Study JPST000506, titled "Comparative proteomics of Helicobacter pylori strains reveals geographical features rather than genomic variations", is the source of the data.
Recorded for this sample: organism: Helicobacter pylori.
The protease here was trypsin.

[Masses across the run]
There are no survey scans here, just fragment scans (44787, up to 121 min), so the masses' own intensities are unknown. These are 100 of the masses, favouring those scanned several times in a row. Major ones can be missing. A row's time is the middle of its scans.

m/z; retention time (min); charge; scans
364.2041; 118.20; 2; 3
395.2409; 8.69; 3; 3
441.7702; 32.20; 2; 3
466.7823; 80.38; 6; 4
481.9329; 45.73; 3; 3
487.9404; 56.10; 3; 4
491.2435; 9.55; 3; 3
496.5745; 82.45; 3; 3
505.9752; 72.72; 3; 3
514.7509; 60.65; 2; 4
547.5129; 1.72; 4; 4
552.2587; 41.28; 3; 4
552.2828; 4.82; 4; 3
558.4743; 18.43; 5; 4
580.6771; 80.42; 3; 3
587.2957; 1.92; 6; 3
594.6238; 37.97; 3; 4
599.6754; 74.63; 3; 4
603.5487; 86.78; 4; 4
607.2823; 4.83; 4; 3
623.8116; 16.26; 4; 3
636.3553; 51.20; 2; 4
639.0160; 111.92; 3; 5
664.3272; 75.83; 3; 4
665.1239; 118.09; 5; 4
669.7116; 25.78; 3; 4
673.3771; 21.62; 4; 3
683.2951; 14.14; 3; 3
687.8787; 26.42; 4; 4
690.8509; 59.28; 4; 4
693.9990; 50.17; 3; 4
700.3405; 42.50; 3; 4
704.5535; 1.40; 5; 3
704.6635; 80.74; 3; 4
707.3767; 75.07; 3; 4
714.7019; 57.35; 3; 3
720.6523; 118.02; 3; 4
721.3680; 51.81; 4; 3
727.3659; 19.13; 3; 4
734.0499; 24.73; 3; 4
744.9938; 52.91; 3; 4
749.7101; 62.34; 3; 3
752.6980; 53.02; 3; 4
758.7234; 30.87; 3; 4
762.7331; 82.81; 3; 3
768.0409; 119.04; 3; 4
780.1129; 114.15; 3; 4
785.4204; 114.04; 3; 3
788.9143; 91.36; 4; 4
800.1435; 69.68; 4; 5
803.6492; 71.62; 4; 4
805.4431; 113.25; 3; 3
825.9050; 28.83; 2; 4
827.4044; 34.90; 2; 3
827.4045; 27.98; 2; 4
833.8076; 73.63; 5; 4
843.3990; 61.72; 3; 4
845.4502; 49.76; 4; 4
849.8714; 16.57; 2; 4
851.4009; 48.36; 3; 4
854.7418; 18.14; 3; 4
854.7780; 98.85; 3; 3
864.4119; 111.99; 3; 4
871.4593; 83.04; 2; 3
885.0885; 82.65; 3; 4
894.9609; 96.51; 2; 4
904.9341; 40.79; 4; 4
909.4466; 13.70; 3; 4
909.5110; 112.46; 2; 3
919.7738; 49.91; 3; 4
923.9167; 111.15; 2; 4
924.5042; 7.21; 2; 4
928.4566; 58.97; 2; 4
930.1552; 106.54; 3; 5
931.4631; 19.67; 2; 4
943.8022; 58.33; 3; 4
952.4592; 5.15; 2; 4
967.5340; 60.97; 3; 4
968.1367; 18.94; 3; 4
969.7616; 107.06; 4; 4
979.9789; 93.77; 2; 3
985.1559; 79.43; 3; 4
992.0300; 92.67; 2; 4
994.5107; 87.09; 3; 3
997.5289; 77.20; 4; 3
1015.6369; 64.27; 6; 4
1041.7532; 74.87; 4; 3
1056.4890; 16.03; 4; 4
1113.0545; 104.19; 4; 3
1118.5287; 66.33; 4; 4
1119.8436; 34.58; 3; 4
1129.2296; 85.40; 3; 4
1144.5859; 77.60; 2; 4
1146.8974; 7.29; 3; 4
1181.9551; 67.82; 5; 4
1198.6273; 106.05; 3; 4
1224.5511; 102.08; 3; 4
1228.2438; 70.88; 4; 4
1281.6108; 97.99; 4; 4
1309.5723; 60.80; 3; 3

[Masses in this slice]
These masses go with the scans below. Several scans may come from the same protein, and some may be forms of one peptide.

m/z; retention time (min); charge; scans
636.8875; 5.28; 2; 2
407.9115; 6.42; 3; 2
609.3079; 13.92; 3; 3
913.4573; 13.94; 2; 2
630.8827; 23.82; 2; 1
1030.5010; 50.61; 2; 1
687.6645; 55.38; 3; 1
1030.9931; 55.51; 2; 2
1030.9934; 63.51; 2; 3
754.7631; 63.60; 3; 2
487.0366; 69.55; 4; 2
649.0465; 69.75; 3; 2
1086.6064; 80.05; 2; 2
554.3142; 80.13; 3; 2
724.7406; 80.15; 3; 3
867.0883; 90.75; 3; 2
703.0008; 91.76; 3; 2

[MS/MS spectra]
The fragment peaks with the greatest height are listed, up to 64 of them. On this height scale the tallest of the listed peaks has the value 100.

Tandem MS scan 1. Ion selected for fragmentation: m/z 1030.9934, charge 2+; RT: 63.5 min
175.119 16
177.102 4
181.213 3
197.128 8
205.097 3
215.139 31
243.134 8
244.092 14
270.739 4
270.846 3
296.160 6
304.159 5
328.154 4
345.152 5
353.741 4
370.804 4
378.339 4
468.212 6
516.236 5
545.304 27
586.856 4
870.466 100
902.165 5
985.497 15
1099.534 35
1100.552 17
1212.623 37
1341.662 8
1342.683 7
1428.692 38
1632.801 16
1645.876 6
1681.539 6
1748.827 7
Ion assignments: 175.119 -> y1 +R, 304.159 -> y2 +E, 545.304 -> y4 +QL, 870.466 -> y7 +PLD, 985.497 -> y8 +D, 1099.534 -> y9 +N, 1212.623 -> y10 +L, 1341.662 -> y11 +E, 1428.692 -> y12 +S, 1632.801 -> y14 +GF, 243.134 -> b2 +EI, 296.160 -> b3-H2O, 468.212 -> b5-H2O, 215.139 -> a2, 177.102 -> internal GF-CO, 205.097 -> internal GF, 244.092 -> internal DQ
Sequence: EIAN[Deamidated]GFSELNDPLDQLER
Est. probability: 90%

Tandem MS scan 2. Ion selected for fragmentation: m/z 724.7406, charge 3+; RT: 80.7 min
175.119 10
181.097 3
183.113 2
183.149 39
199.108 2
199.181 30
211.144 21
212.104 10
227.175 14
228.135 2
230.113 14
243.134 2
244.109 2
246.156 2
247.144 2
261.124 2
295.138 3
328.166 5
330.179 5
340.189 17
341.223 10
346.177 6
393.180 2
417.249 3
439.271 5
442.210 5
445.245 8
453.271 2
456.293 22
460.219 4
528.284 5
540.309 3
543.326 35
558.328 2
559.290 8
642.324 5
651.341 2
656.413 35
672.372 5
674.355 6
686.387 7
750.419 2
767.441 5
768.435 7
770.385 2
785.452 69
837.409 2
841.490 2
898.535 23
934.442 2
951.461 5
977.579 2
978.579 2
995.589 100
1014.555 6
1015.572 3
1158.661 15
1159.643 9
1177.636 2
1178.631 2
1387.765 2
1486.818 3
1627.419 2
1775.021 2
Ion assignments: 175.119 -> y1 +R, 246.156 -> y2 +A, 456.293 -> y4 +PL, 543.326 -> y5 +S, 656.413 -> y6 +I, 898.535 -> y8 +IE, 995.589 -> y9 +P, 1158.661 -> y10 +Y, 1486.818 -> y13 +VTQ, 227.175 -> b2 +LI, 341.223 -> b3 +N, 686.387 -> b6 +PTF, 785.452 -> b7 +V, 1014.555 -> b9 +TQ, 1177.636 -> b10 +Y, 1387.765 -> b12 +PI, 439.271 -> y4-NH3, 977.579 -> y9-H2O, 767.441 -> b7-H2O, 768.435 -> b7-NH3, 199.181 -> a2, 181.097 -> internal PT-H2O, 183.149 -> internal PI-CO, 199.108 -> internal PT, 211.144 -> internal PI, 212.104 -> internal NP, 228.135 -> internal IN, 230.113 -> internal TQ, 243.134 -> internal IE, 247.144 -> internal FV, 261.124 -> internal YP, 328.166 -> internal PTF-H2O, 340.189 -> internal PIE, 346.177 -> internal PTF, 393.180 -> internal TQY, 445.245 -> internal PTFV, 453.271 -> internal PIEI, 460.219 -> internal NPTF, 674.355 -> internal PTFVTQ, 978.579 -> y9-H2O M+1, 1178.631 -> b10 M+1
Sequence: LINPTFVTQYPIEISPLAR
Est. probability: 99%

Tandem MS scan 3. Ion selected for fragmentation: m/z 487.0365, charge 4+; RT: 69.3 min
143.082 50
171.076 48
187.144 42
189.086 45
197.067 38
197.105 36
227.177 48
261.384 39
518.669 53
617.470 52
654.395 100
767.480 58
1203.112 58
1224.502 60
Ion assignments: 654.395 -> y6, 767.480 -> y7 +L, 189.086 -> b2 +ST, 171.076 -> b2-H2O
Sequence: STLLNTLLNAHLALVSHK
Est. probability: 60%
Could also be: other [40%]

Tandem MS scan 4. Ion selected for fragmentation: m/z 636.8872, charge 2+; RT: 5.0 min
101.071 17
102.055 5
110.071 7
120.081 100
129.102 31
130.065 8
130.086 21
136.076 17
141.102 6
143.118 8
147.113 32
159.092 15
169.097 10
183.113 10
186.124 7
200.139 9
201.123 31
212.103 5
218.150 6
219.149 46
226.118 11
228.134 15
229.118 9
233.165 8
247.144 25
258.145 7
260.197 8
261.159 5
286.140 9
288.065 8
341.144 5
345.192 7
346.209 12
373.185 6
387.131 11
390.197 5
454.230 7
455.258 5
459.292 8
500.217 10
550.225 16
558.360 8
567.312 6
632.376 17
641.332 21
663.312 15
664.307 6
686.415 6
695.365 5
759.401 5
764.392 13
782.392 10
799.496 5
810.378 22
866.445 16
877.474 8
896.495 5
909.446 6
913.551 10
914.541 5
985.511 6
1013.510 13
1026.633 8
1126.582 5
Ion assignments: 147.113 -> y1 +K, 346.209 -> y3 +AQ, 459.292 -> y4 +I, 558.360 -> y5 +V, 686.415 -> y6 +Q, 799.496 -> y7 +L, 913.551 -> y8 +N, 1026.633 -> y9 +L, 247.144 -> b2 +VF, 129.102 -> y1-H2O, 130.086 -> y1-NH3, 258.145 -> y2-NH3, 219.149 -> a2, 101.071 -> Imm-Q, 120.081 -> Imm-F
Sequence: VFLNLQVIAQK
Est. probability: 99%

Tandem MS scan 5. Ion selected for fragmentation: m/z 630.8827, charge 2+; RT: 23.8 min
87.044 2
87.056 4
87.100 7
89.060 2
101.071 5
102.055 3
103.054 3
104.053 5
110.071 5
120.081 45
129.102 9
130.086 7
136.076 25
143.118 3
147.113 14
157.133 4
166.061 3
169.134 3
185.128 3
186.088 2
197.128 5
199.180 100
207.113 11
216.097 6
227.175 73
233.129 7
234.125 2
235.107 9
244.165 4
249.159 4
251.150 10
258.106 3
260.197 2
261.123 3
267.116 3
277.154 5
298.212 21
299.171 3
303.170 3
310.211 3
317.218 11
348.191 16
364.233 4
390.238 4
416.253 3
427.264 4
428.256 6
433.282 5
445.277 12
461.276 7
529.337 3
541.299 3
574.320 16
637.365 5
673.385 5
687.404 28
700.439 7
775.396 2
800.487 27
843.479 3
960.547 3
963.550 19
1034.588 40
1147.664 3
Ion assignments: 147.113 -> y1 +K, 260.197 -> y2 +I, 317.218 -> y3 +G, 445.277 -> y4 +Q, 574.320 -> y5 +E, 687.404 -> y6 +L, 800.487 -> y7 +L, 963.550 -> y8 +Y, 1034.588 -> y9 +A, 1147.664 -> y10 +L, 227.175 -> b2 +LL, 298.212 -> b3 +A, 461.276 -> b4 +Y, 129.102 -> y1-H2O, 130.086 -> y1-NH3, 427.264 -> y4-H2O, 199.180 -> a2, 433.282 -> a4, 157.133 -> internal LA-CO, 185.128 -> internal LA, 186.088 -> internal QG, 207.113 -> internal AY-CO, 235.107 -> internal AY, 249.159 -> internal YL-CO, 258.106 -> internal EQ, 277.154 -> internal YL, 299.171 -> internal QGI, 348.191 -> internal LAY, 390.238 -> internal YLL, 101.071 -> Imm-Q, 102.055 -> Imm-E, 136.076 -> Imm-Y
Sequence: LLAYLLEQGIK
Est. probability: 99%

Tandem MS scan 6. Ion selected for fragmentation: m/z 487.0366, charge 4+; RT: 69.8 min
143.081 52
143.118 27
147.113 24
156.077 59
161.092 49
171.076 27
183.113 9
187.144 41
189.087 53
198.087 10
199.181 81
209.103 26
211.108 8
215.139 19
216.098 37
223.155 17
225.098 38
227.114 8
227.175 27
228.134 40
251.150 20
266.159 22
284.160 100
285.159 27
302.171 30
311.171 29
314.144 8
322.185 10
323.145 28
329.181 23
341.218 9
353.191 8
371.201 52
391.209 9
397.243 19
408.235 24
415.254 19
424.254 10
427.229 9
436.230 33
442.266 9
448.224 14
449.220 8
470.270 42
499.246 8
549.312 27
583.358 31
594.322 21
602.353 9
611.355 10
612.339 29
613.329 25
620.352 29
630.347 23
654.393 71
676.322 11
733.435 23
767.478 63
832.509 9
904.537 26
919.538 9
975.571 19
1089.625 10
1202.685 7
Ion assignments: 147.113 -> y1 +K, 371.201 -> y3 +SH, 470.270 -> y4 +V, 583.358 -> y5 +L, 654.393 -> y6 +A, 767.478 -> y7 +L, 904.537 -> y8 +H, 975.571 -> y9 +A, 1089.625 -> y10 +N, 1202.685 -> y11 +L, 189.087 -> b2 +ST, 302.171 -> b3 +L, 415.254 -> b4 +L, 630.347 -> b6 +NT, 266.159 -> y2-H2O, 353.191 -> y3-H2O, 171.076 -> b2-H2O, 284.160 -> b3-H2O, 397.243 -> b4-H2O, 612.339 -> b6-H2O, 613.329 -> b6-NH3, 161.092 -> a2, 602.353 -> a6, 187.144 -> internal TL-CO, 198.087 -> internal NT-H2O, 199.181 -> internal LL-CO, 209.103 -> internal AH, 215.139 -> internal TL, 216.098 -> internal NT, 223.155 -> internal HL-CO, 225.098 -> internal SH, 227.175 -> internal LL, 228.134 -> internal LN, 251.150 -> internal HL, 311.171 -> internal LNT-H2O, 322.185 -> internal AHL, 323.145 -> internal NAH, 329.181 -> internal LNT, 341.218 -> internal LLN, 436.230 -> internal LNAH, 442.266 -> internal TLLN
Sequence: STLLNTLLNAHLALVSHK
Est. probability: 99%

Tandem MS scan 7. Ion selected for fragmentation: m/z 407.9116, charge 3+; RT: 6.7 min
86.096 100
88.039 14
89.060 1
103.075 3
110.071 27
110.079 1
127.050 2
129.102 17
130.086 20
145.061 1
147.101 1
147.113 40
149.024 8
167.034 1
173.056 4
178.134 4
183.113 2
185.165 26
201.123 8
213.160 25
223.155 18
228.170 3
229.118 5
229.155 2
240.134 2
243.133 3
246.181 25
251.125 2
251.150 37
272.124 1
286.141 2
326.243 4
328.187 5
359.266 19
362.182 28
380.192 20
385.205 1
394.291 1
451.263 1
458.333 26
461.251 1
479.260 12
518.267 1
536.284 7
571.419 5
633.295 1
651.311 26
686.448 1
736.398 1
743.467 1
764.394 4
Ion assignments: 147.113 -> y1 +K, 246.181 -> y2 +V, 359.266 -> y3 +L, 458.333 -> y4 +V, 571.419 -> y5 +I, 686.448 -> y6 +D, 743.467 -> y7 +G, 251.150 -> b2 +HL, 380.192 -> b3 +E, 479.260 -> b4 +V, 240.134 -> b4^2, 536.284 -> b5 +G, 651.311 -> b6 +D, 764.394 -> b7 +I, 129.102 -> y1-H2O, 130.086 -> y1-NH3, 228.170 -> y2-H2O, 229.155 -> y2-NH3, 362.182 -> b3-H2O, 461.251 -> b4-H2O, 518.267 -> b5-H2O, 633.295 -> b6-H2O, 223.155 -> a2, 451.263 -> a4, 736.398 -> a7, 145.061 -> internal GD-CO, 173.056 -> internal GD, 185.165 -> internal IV-CO, 201.123 -> internal EV-CO, 213.160 -> internal IV, 229.118 -> internal EV, 243.133 -> internal LE, 272.124 -> internal VGD, 286.141 -> internal EVG, 326.243 -> internal IVL, 328.187 -> internal DIV, 385.205 -> internal VGDI, 86.096 -> Imm-L/I, 88.039 -> Imm-D, 110.071 -> Imm-H
Sequence: HLEVGDIVLVK
Est. probability: 99%

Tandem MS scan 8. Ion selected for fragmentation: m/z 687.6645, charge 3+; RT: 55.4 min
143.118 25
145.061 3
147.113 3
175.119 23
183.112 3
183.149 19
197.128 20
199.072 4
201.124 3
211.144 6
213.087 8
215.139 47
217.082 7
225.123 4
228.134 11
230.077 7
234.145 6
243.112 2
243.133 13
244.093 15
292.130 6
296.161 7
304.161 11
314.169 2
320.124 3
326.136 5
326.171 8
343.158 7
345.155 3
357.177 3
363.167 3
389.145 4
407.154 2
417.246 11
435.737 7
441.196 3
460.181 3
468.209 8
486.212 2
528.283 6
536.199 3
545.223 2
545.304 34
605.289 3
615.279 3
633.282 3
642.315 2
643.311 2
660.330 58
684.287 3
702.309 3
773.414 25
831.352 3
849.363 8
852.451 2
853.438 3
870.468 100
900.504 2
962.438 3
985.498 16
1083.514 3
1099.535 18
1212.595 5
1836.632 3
The same neutral mass as scan 1, at another charge, but 8 min earlier. Recurring here: scan 1's b2, y1, y2, y4, y7, y8 and y9.
Ion assignments: 175.119 -> y1 +R, 304.161 -> y2 +E, 417.246 -> y3 +L, 545.304 -> y4 +Q, 660.330 -> y5 +D, 773.414 -> y6 +L, 870.468 -> y7 +P, 435.737 -> y7^2, 985.498 -> y8 +D, 1099.535 -> y9 +N, 243.133 -> b2 +EI, 314.169 -> b3 +A, 486.212 -> b5 +N[Deamidated]G, 633.282 -> b6 +F, 849.363 -> b8 +SE, 962.438 -> b9 +L, 528.283 -> y4-NH3, 642.315 -> y5-H2O, 643.311 -> y5-NH3, 852.451 -> y7-H2O, 853.438 -> y7-NH3, 225.123 -> b2-H2O, 296.161 -> b3-H2O, 468.209 -> b5-H2O, 615.279 -> b6-H2O, 702.309 -> b7-H2O, 831.352 -> b8-H2O, 215.139 -> a2, 605.289 -> a6, 183.149 -> internal PL-CO, 199.072 -> internal SE-H2O, 211.144 -> internal PL, 213.087 -> internal DP, 217.082 -> internal SE, 228.134 -> internal LN, 230.077 -> internal ND, 244.093 -> internal DQ, 292.130 -> internal GFS, 320.124 -> internal N[Deamidated]GF, 326.171 -> internal DPL, 343.158 -> internal LND, 357.177 -> internal ELN, 407.154 -> internal N[Deamidated]GFS, 441.196 -> internal DPLD
Sequence: EIAN[Deamidated]GFSELNDPLDQLER
Est. probability: 98%

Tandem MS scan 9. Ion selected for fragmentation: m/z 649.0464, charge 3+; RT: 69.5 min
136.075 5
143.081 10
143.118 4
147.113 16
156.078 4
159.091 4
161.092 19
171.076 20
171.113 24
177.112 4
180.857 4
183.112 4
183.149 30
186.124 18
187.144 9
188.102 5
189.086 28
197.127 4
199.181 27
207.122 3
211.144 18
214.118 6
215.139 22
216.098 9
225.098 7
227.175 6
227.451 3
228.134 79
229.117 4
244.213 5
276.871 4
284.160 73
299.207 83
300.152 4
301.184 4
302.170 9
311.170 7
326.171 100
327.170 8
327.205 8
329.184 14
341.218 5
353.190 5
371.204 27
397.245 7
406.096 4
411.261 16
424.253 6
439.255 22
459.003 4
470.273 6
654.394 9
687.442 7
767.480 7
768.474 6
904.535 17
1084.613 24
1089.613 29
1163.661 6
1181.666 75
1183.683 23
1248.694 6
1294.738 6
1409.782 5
Same neutral mass as scan 6, at another charge and at about the same time. Recurring here: that scan's b3, y1, y3, y4, y6, y7, y8 and y10.
Ion assignments: 147.113 -> y1 +K, 371.204 -> y3 +SH, 470.273 -> y4 +V, 654.394 -> y6 +AL, 767.480 -> y7 +L, 904.535 -> y8 +H, 1089.613 -> y10 +NA, 189.086 -> b2 +ST, 302.170 -> b3 +L, 353.190 -> y3-H2O, 171.076 -> b2-H2O, 284.160 -> b3-H2O, 397.245 -> b4-H2O, 161.092 -> a2, 311.170 -> internal LNT-H2O, 329.184 -> internal LNT, 341.218 -> internal LLN
Sequence: STLLNTLLNAHLALVSHK
Est. probability: 99%

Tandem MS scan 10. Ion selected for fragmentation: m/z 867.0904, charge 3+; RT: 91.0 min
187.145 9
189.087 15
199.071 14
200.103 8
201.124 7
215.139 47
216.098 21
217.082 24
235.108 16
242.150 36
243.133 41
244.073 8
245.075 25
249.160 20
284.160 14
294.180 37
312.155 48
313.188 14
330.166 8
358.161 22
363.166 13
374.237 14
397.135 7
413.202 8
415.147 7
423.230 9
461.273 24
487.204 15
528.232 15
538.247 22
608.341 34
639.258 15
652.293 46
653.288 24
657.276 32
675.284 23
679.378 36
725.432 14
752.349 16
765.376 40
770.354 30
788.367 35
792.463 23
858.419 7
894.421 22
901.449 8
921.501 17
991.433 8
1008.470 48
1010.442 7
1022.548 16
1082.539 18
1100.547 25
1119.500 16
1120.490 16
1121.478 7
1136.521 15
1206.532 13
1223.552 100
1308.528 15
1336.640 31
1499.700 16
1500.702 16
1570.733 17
Ion assignments: 294.180 -> y2 +FK, 538.247 -> y4 +DE, 652.293 -> y5 +N, 765.376 -> y6 +L, 894.421 -> y7 +E, 1008.470 -> y8 +N, 1136.521 -> y9 +Q, 1223.552 -> y10 +S, 991.433 -> y8-NH3, 1119.500 -> y9-NH3, 1206.532 -> y10-NH3, 201.124 -> a2
Sequence: VEDESTILQVYVSQNELNDEFK
Est. probability: 90%

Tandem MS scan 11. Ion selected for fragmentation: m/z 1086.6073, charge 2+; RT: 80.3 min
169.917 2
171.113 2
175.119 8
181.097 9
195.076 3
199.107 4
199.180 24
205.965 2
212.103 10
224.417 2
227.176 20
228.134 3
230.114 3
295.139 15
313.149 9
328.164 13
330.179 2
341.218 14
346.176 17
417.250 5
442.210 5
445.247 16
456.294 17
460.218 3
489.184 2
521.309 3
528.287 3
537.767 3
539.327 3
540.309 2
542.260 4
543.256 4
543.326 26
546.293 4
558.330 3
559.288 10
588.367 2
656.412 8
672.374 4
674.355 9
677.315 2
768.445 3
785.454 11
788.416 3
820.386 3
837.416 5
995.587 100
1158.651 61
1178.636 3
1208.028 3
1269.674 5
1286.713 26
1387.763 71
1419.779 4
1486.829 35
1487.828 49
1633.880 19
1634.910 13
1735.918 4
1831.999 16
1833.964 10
Same neutral mass as scan 2, in a different charge state and at about the same time. The peaks in common include that scan's b12, y1, y4, y5, y6, y9, y10 and y13.
Ion assignments: 175.119 -> y1 +R, 456.294 -> y4 +PLA, 543.326 -> y5 +S, 656.412 -> y6 +I, 995.587 -> y9 +PIE, 1158.651 -> y10 +Y, 1286.713 -> y11 +Q, 1486.829 -> y13 +VT, 1633.880 -> y14 +F, 1831.999 -> y16 +PT, 227.176 -> b2 +LI, 341.218 -> b3 +N, 785.454 -> b7, 1387.763 -> b12, 1269.674 -> y11-NH3, 521.309 -> b5-H2O, 199.180 -> a2, 171.113 -> internal PT-CO, 181.097 -> internal PT-H2O, 199.107 -> internal PT, 212.103 -> internal NP, 228.134 -> internal IN, 230.114 -> internal TQ, 295.139 -> internal NPT-H2O, 313.149 -> internal NPT, 328.164 -> internal PTF-H2O, 346.176 -> internal PTF, 445.247 -> internal PTFV, 460.218 -> internal NPTF, 546.293 -> internal PTFVT, 674.355 -> internal PTFVTQ, 1487.828 -> y13 M+1
Sequence: LINPTFVTQYPIEISPLAR
Est. probability: 99%

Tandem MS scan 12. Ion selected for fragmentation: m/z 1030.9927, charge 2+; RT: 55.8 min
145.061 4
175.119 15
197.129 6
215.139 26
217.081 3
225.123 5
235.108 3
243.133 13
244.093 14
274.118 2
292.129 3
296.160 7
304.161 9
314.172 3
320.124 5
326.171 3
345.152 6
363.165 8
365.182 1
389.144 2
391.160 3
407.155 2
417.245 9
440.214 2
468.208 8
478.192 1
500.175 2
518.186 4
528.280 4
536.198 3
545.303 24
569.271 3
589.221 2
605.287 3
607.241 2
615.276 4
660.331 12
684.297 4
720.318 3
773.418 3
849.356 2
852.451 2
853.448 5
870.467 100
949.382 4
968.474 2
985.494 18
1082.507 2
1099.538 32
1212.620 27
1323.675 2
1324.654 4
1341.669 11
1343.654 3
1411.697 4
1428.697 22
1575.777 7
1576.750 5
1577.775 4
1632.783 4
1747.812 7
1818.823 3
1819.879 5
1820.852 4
The same neutral mass as scan 8, at another charge and at about the same time. Shared peaks include scan 8's y2, y3, y4, y5, y6, y7, y8 and y9.
Ion assignments: 175.119 -> y1 +R, 304.161 -> y2 +E, 417.245 -> y3 +L, 545.303 -> y4 +Q, 660.331 -> y5 +D, 773.418 -> y6 +L, 870.467 -> y7 +P, 985.494 -> y8 +D, 1099.538 -> y9 +N, 1212.620 -> y10 +L, 1341.669 -> y11 +E, 1428.697 -> y12 +S, 1632.783 -> y14 +GF, 1747.812 -> y15 +N[Deamidated], 243.133 -> b2 +EI, 314.172 -> b3 +A, 720.318 -> b7, 849.356 -> b8 +E, 528.280 -> y4-NH3, 852.451 -> y7-H2O, 853.448 -> y7-NH3, 968.474 -> y8-NH3, 1082.507 -> y9-NH3, 225.123 -> b2-H2O, 296.160 -> b3-H2O, 468.208 -> b5-H2O, 615.276 -> b6-H2O, 215.139 -> a2, 217.081 -> internal SE, 235.108 -> internal FS, 244.093 -> internal DQ, 274.118 -> internal GFS-H2O, 292.129 -> internal GFS, 320.124 -> internal N[Deamidated]GF, 326.171 -> internal DPL, 391.160 -> internal AN[Deamidated]GF, 407.155 -> internal N[Deamidated]GFS, 440.214 -> internal LNDP
Sequence: EIAN[Deamidated]GFSELNDPLDQLER
Est. probability: 99%

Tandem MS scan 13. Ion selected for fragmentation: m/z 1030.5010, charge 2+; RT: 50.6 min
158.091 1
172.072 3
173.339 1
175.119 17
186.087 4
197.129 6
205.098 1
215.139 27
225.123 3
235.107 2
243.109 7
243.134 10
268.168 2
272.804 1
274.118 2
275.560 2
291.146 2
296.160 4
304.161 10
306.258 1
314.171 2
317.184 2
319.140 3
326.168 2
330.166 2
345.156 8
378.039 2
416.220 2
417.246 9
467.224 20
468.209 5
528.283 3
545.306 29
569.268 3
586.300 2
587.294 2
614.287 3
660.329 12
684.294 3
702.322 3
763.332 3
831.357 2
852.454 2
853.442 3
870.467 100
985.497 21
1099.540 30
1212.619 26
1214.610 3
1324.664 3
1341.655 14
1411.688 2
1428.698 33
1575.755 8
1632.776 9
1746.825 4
Against scan 12, the neutral mass is about 0.98 Da lighter. The peaks in common include that scan's y5, y7, y8, y9, y10, y11, y12 and y14. Moved by the same mass: scan 12's y15 to 1746.825.
Ion assignments: 175.119 -> y1 +R, 304.161 -> y2 +E, 417.246 -> y3 +L, 545.306 -> y4 +Q, 660.329 -> y5 +D, 870.467 -> y7 +PL, 985.497 -> y8 +D, 1099.540 -> y9 +N, 1212.619 -> y10 +L, 1341.655 -> y11 +E, 1428.698 -> y12 +S, 1575.755 -> y13 +F, 1632.776 -> y14 +G, 1746.825 -> y15 +N, 243.134 -> b2 +EI, 314.171 -> b3 +A, 158.091 -> y1-NH3, 528.283 -> y4-NH3, 852.454 -> y7-H2O, 853.442 -> y7-NH3, 225.123 -> b2-H2O, 296.160 -> b3-H2O, 467.224 -> b5-H2O, 468.209 -> b5-NH3, 614.287 -> b6-H2O, 831.357 -> b8-NH3, 215.139 -> a2, 172.072 -> internal NG, 186.087 -> internal AN, 205.098 -> internal GF, 235.107 -> internal FS, 243.109 -> internal ANG, 319.140 -> internal NGF, 326.168 -> internal DPL, 330.166 -> internal SEL
Sequence: EIANGFSELNDPLDQLER
Est. probability: 99%

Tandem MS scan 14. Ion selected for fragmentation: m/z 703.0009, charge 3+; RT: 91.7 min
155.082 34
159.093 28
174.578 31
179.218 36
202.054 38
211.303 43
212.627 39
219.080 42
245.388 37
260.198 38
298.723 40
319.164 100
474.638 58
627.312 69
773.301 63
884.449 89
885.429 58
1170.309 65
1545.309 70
Ion assignments: 260.198 -> y2 +LK, 627.312 -> y5 +HDD, 884.449 -> y8 +ASV, 219.080 -> b2 +AM[Oxidation], 155.082 -> b2-CH4SO
Sequence: AM[Oxidation]GDAELC[Carbamidomethyl]VFLASVHDDLK
Est. probability: 60%
Could also be: other [40%]

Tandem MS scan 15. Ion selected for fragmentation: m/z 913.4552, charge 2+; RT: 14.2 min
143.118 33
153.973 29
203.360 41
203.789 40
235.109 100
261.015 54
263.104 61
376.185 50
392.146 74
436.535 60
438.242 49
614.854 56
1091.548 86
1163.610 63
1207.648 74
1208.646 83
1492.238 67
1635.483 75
Ion assignments: 376.185 -> y3 +NDK, 1207.648 -> y11, 263.104 -> b2 +DF, 392.146 -> b3 +E, 235.109 -> a2, 1208.646 -> y11 M+1
Sequence: DFELNPNSVHALINDK
Est. probability: 90%

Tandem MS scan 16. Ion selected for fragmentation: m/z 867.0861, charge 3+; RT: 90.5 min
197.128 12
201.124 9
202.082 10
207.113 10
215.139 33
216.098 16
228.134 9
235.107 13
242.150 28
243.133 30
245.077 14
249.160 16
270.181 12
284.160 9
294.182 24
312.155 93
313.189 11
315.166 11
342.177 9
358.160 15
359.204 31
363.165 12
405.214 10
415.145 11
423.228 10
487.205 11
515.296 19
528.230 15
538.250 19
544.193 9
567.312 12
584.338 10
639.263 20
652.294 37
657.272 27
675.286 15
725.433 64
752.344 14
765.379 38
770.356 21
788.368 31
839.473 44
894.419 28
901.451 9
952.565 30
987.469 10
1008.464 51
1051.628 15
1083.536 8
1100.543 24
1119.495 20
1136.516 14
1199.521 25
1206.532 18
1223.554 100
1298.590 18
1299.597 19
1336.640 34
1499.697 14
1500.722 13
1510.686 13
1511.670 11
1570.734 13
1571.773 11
Same precursor as scan 10. The peaks in common include scan 10's y2, y4, y5, y6, y7, y8, y9 and y10.
Ion assignments: 294.182 -> y2 +FK, 423.228 -> y3 +E, 538.250 -> y4 +D, 652.294 -> y5 +N, 765.379 -> y6 +L, 894.419 -> y7 +E, 1008.464 -> y8 +N, 1136.516 -> y9 +Q, 1223.554 -> y10 +S, 405.214 -> y3-H2O, 1119.495 -> y9-NH3, 1206.532 -> y10-NH3, 201.124 -> a2, 315.166 -> internal VSQ
Sequence: VEDESTILQVYVSQNELNDEFK
Est. probability: 90%

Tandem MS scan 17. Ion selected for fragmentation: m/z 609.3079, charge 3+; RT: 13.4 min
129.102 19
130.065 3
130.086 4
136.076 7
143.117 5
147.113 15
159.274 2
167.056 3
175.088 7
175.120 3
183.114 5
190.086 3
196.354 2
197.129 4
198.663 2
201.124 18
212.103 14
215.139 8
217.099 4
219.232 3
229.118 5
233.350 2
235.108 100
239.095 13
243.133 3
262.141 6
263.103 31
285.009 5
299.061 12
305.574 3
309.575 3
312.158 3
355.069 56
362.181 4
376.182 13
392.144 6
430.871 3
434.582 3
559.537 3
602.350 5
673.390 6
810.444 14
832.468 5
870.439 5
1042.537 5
The same neutral mass as scan 15, in a different charge state. Shared peaks include scan 15's b2, b3 and y3.
Ion assignments: 147.113 -> y1 +K, 262.141 -> y2 +D, 376.182 -> y3 +N, 602.350 -> y5 +LI, 673.390 -> y6 +A, 810.444 -> y7 +H, 263.103 -> b2 +DF, 392.144 -> b3 +E, 129.102 -> y1-H2O, 130.086 -> y1-NH3, 235.108 -> a2, 212.103 -> internal NP, 215.139 -> internal EL-CO, 243.133 -> internal EL
Sequence: DFELNPNSVHALINDK
Est. probability: 99%

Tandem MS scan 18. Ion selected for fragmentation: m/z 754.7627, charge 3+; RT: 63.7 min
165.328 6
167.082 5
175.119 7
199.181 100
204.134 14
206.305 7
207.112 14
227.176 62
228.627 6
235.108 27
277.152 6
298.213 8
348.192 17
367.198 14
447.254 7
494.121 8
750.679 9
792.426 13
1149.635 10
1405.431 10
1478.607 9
Ion assignments: 204.134 -> y2 +GK, 367.198 -> y3 +Y, 348.192 -> y6^2 +NLT, 792.426 -> y7 +P, 227.176 -> b2 +LL, 298.213 -> b3 +A, 199.181 -> a2, 207.112 -> internal AY-CO, 235.108 -> internal AY
Sequence: LLAYLLEQGIKVEPNLTYGK
Est. probability: 90%

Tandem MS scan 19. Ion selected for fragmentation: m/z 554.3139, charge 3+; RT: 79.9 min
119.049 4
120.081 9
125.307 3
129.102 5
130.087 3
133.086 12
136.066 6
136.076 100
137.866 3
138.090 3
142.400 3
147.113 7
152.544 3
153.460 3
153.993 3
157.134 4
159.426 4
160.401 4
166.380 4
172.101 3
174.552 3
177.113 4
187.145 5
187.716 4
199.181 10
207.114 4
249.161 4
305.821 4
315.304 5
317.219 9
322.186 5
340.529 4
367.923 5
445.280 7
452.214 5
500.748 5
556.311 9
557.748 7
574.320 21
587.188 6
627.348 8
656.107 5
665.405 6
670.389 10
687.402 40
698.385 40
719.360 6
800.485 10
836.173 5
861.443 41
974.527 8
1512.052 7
Relative to scan 5, this peptide measures about 400.17 Da heavier. Shared peaks include scan 5's y1, y3, y4, y5, y6 and y7. Shifted by that mass: scan 5's b2 to 627.348 (b5 here), b3 to 698.385 (b6 here), b4 to 861.443 (b7 here).
Ion assignments: 147.113 -> y1 +K, 317.219 -> y3 +GI, 445.280 -> y4 +Q, 574.320 -> y5 +E, 687.402 -> y6 +L, 800.485 -> y7 +L, 627.348 -> b5, 698.385 -> b6 +A, 861.443 -> b7 +Y, 974.527 -> b8 +L, 129.102 -> y1-H2O, 130.087 -> y1-NH3, 556.311 -> y5-H2O, 670.389 -> a6, 136.076 -> Imm-Y
Sequence: EDRLLAYLLEQGIK
Est. probability: 99%

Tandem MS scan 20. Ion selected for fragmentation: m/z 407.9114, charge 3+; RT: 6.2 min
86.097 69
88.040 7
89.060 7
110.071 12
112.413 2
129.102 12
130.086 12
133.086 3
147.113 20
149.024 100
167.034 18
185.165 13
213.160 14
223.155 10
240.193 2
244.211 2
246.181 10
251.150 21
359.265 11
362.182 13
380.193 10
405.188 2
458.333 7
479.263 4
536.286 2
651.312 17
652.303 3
The same precursor as scan 7. The peaks in common include scan 7's b3, b4, b5, b6, y1, y2, y3 and y4.
Ion assignments: 147.113 -> y1 +K, 246.181 -> y2 +V, 359.265 -> y3 +L, 458.333 -> y4 +V, 251.150 -> b2 +HL, 380.193 -> b3 +E, 479.263 -> b4 +V, 536.286 -> b5 +G, 651.312 -> b6 +D, 129.102 -> y1-H2O, 130.086 -> y1-NH3, 362.182 -> b3-H2O, 223.155 -> a2, 185.165 -> internal IV-CO, 213.160 -> internal IV, 86.097 -> Imm-L/I, 88.040 -> Imm-D, 110.071 -> Imm-H
Sequence: HLEVGDIVLVK
Est. probability: 99%

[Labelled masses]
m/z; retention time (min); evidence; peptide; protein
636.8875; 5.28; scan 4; VFLNLQVIAQK; era
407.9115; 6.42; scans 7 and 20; HLEVGDIVLVK; lysS
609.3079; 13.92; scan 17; DFELNPNSVHALINDK; a variant or close relative of Purine-nucleoside phosphorylase (A0A7K1NYV4)
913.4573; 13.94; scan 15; DFELNPNSVHALINDK; a variant or close relative of Purine-nucleoside phosphorylase (A0A7K1NYV4)
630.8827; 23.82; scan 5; LLAYLLEQGIK; lysS
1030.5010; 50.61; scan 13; EIANGFSELNDPLDQLER; lysS
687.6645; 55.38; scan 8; EIAN[Deamidated]GFSELNDPLDQLER; lysS
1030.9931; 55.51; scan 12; EIAN[Deamidated]GFSELNDPLDQLER; lysS
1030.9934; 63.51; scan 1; EIAN[Deamidated]GFSELNDPLDQLER; lysS
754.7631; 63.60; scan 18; LLAYLLEQGIKVEPNLTYGK; lysS
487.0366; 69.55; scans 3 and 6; STLLNTLLNAHLALVSHK; era
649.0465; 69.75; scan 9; STLLNTLLNAHLALVSHK; era
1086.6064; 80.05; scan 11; LINPTFVTQYPIEISPLAR; lysS
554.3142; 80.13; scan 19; EDRLLAYLLEQGIK; lysS
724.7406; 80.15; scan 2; LINPTFVTQYPIEISPLAR; lysS
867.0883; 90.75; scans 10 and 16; VEDESTILQVYVSQNELNDEFK; lysS
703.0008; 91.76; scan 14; AM[Oxidation]GDAELC[Carbamidomethyl]VFLASVHDDLK (uncertain); era, if the peptide is right

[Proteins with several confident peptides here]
- Scans 1, 2, 5, 7, 8, 10, 11, 12, 13, 16, 18, 19 and 20: 7 peptides of Lysine--tRNA ligase (lysS, P56126). These scans cover residues 78-99, 104-114, 335-357, 371-389 and 409-426 of its 501 residues.
- Scans 4, 6 and 9: 2 peptides of GTPase Era (era, A0A7K1P1T8). These scans cover residues 20-37 and 271-281 of its 302 residues. Scans 3 and 14 may belong here too.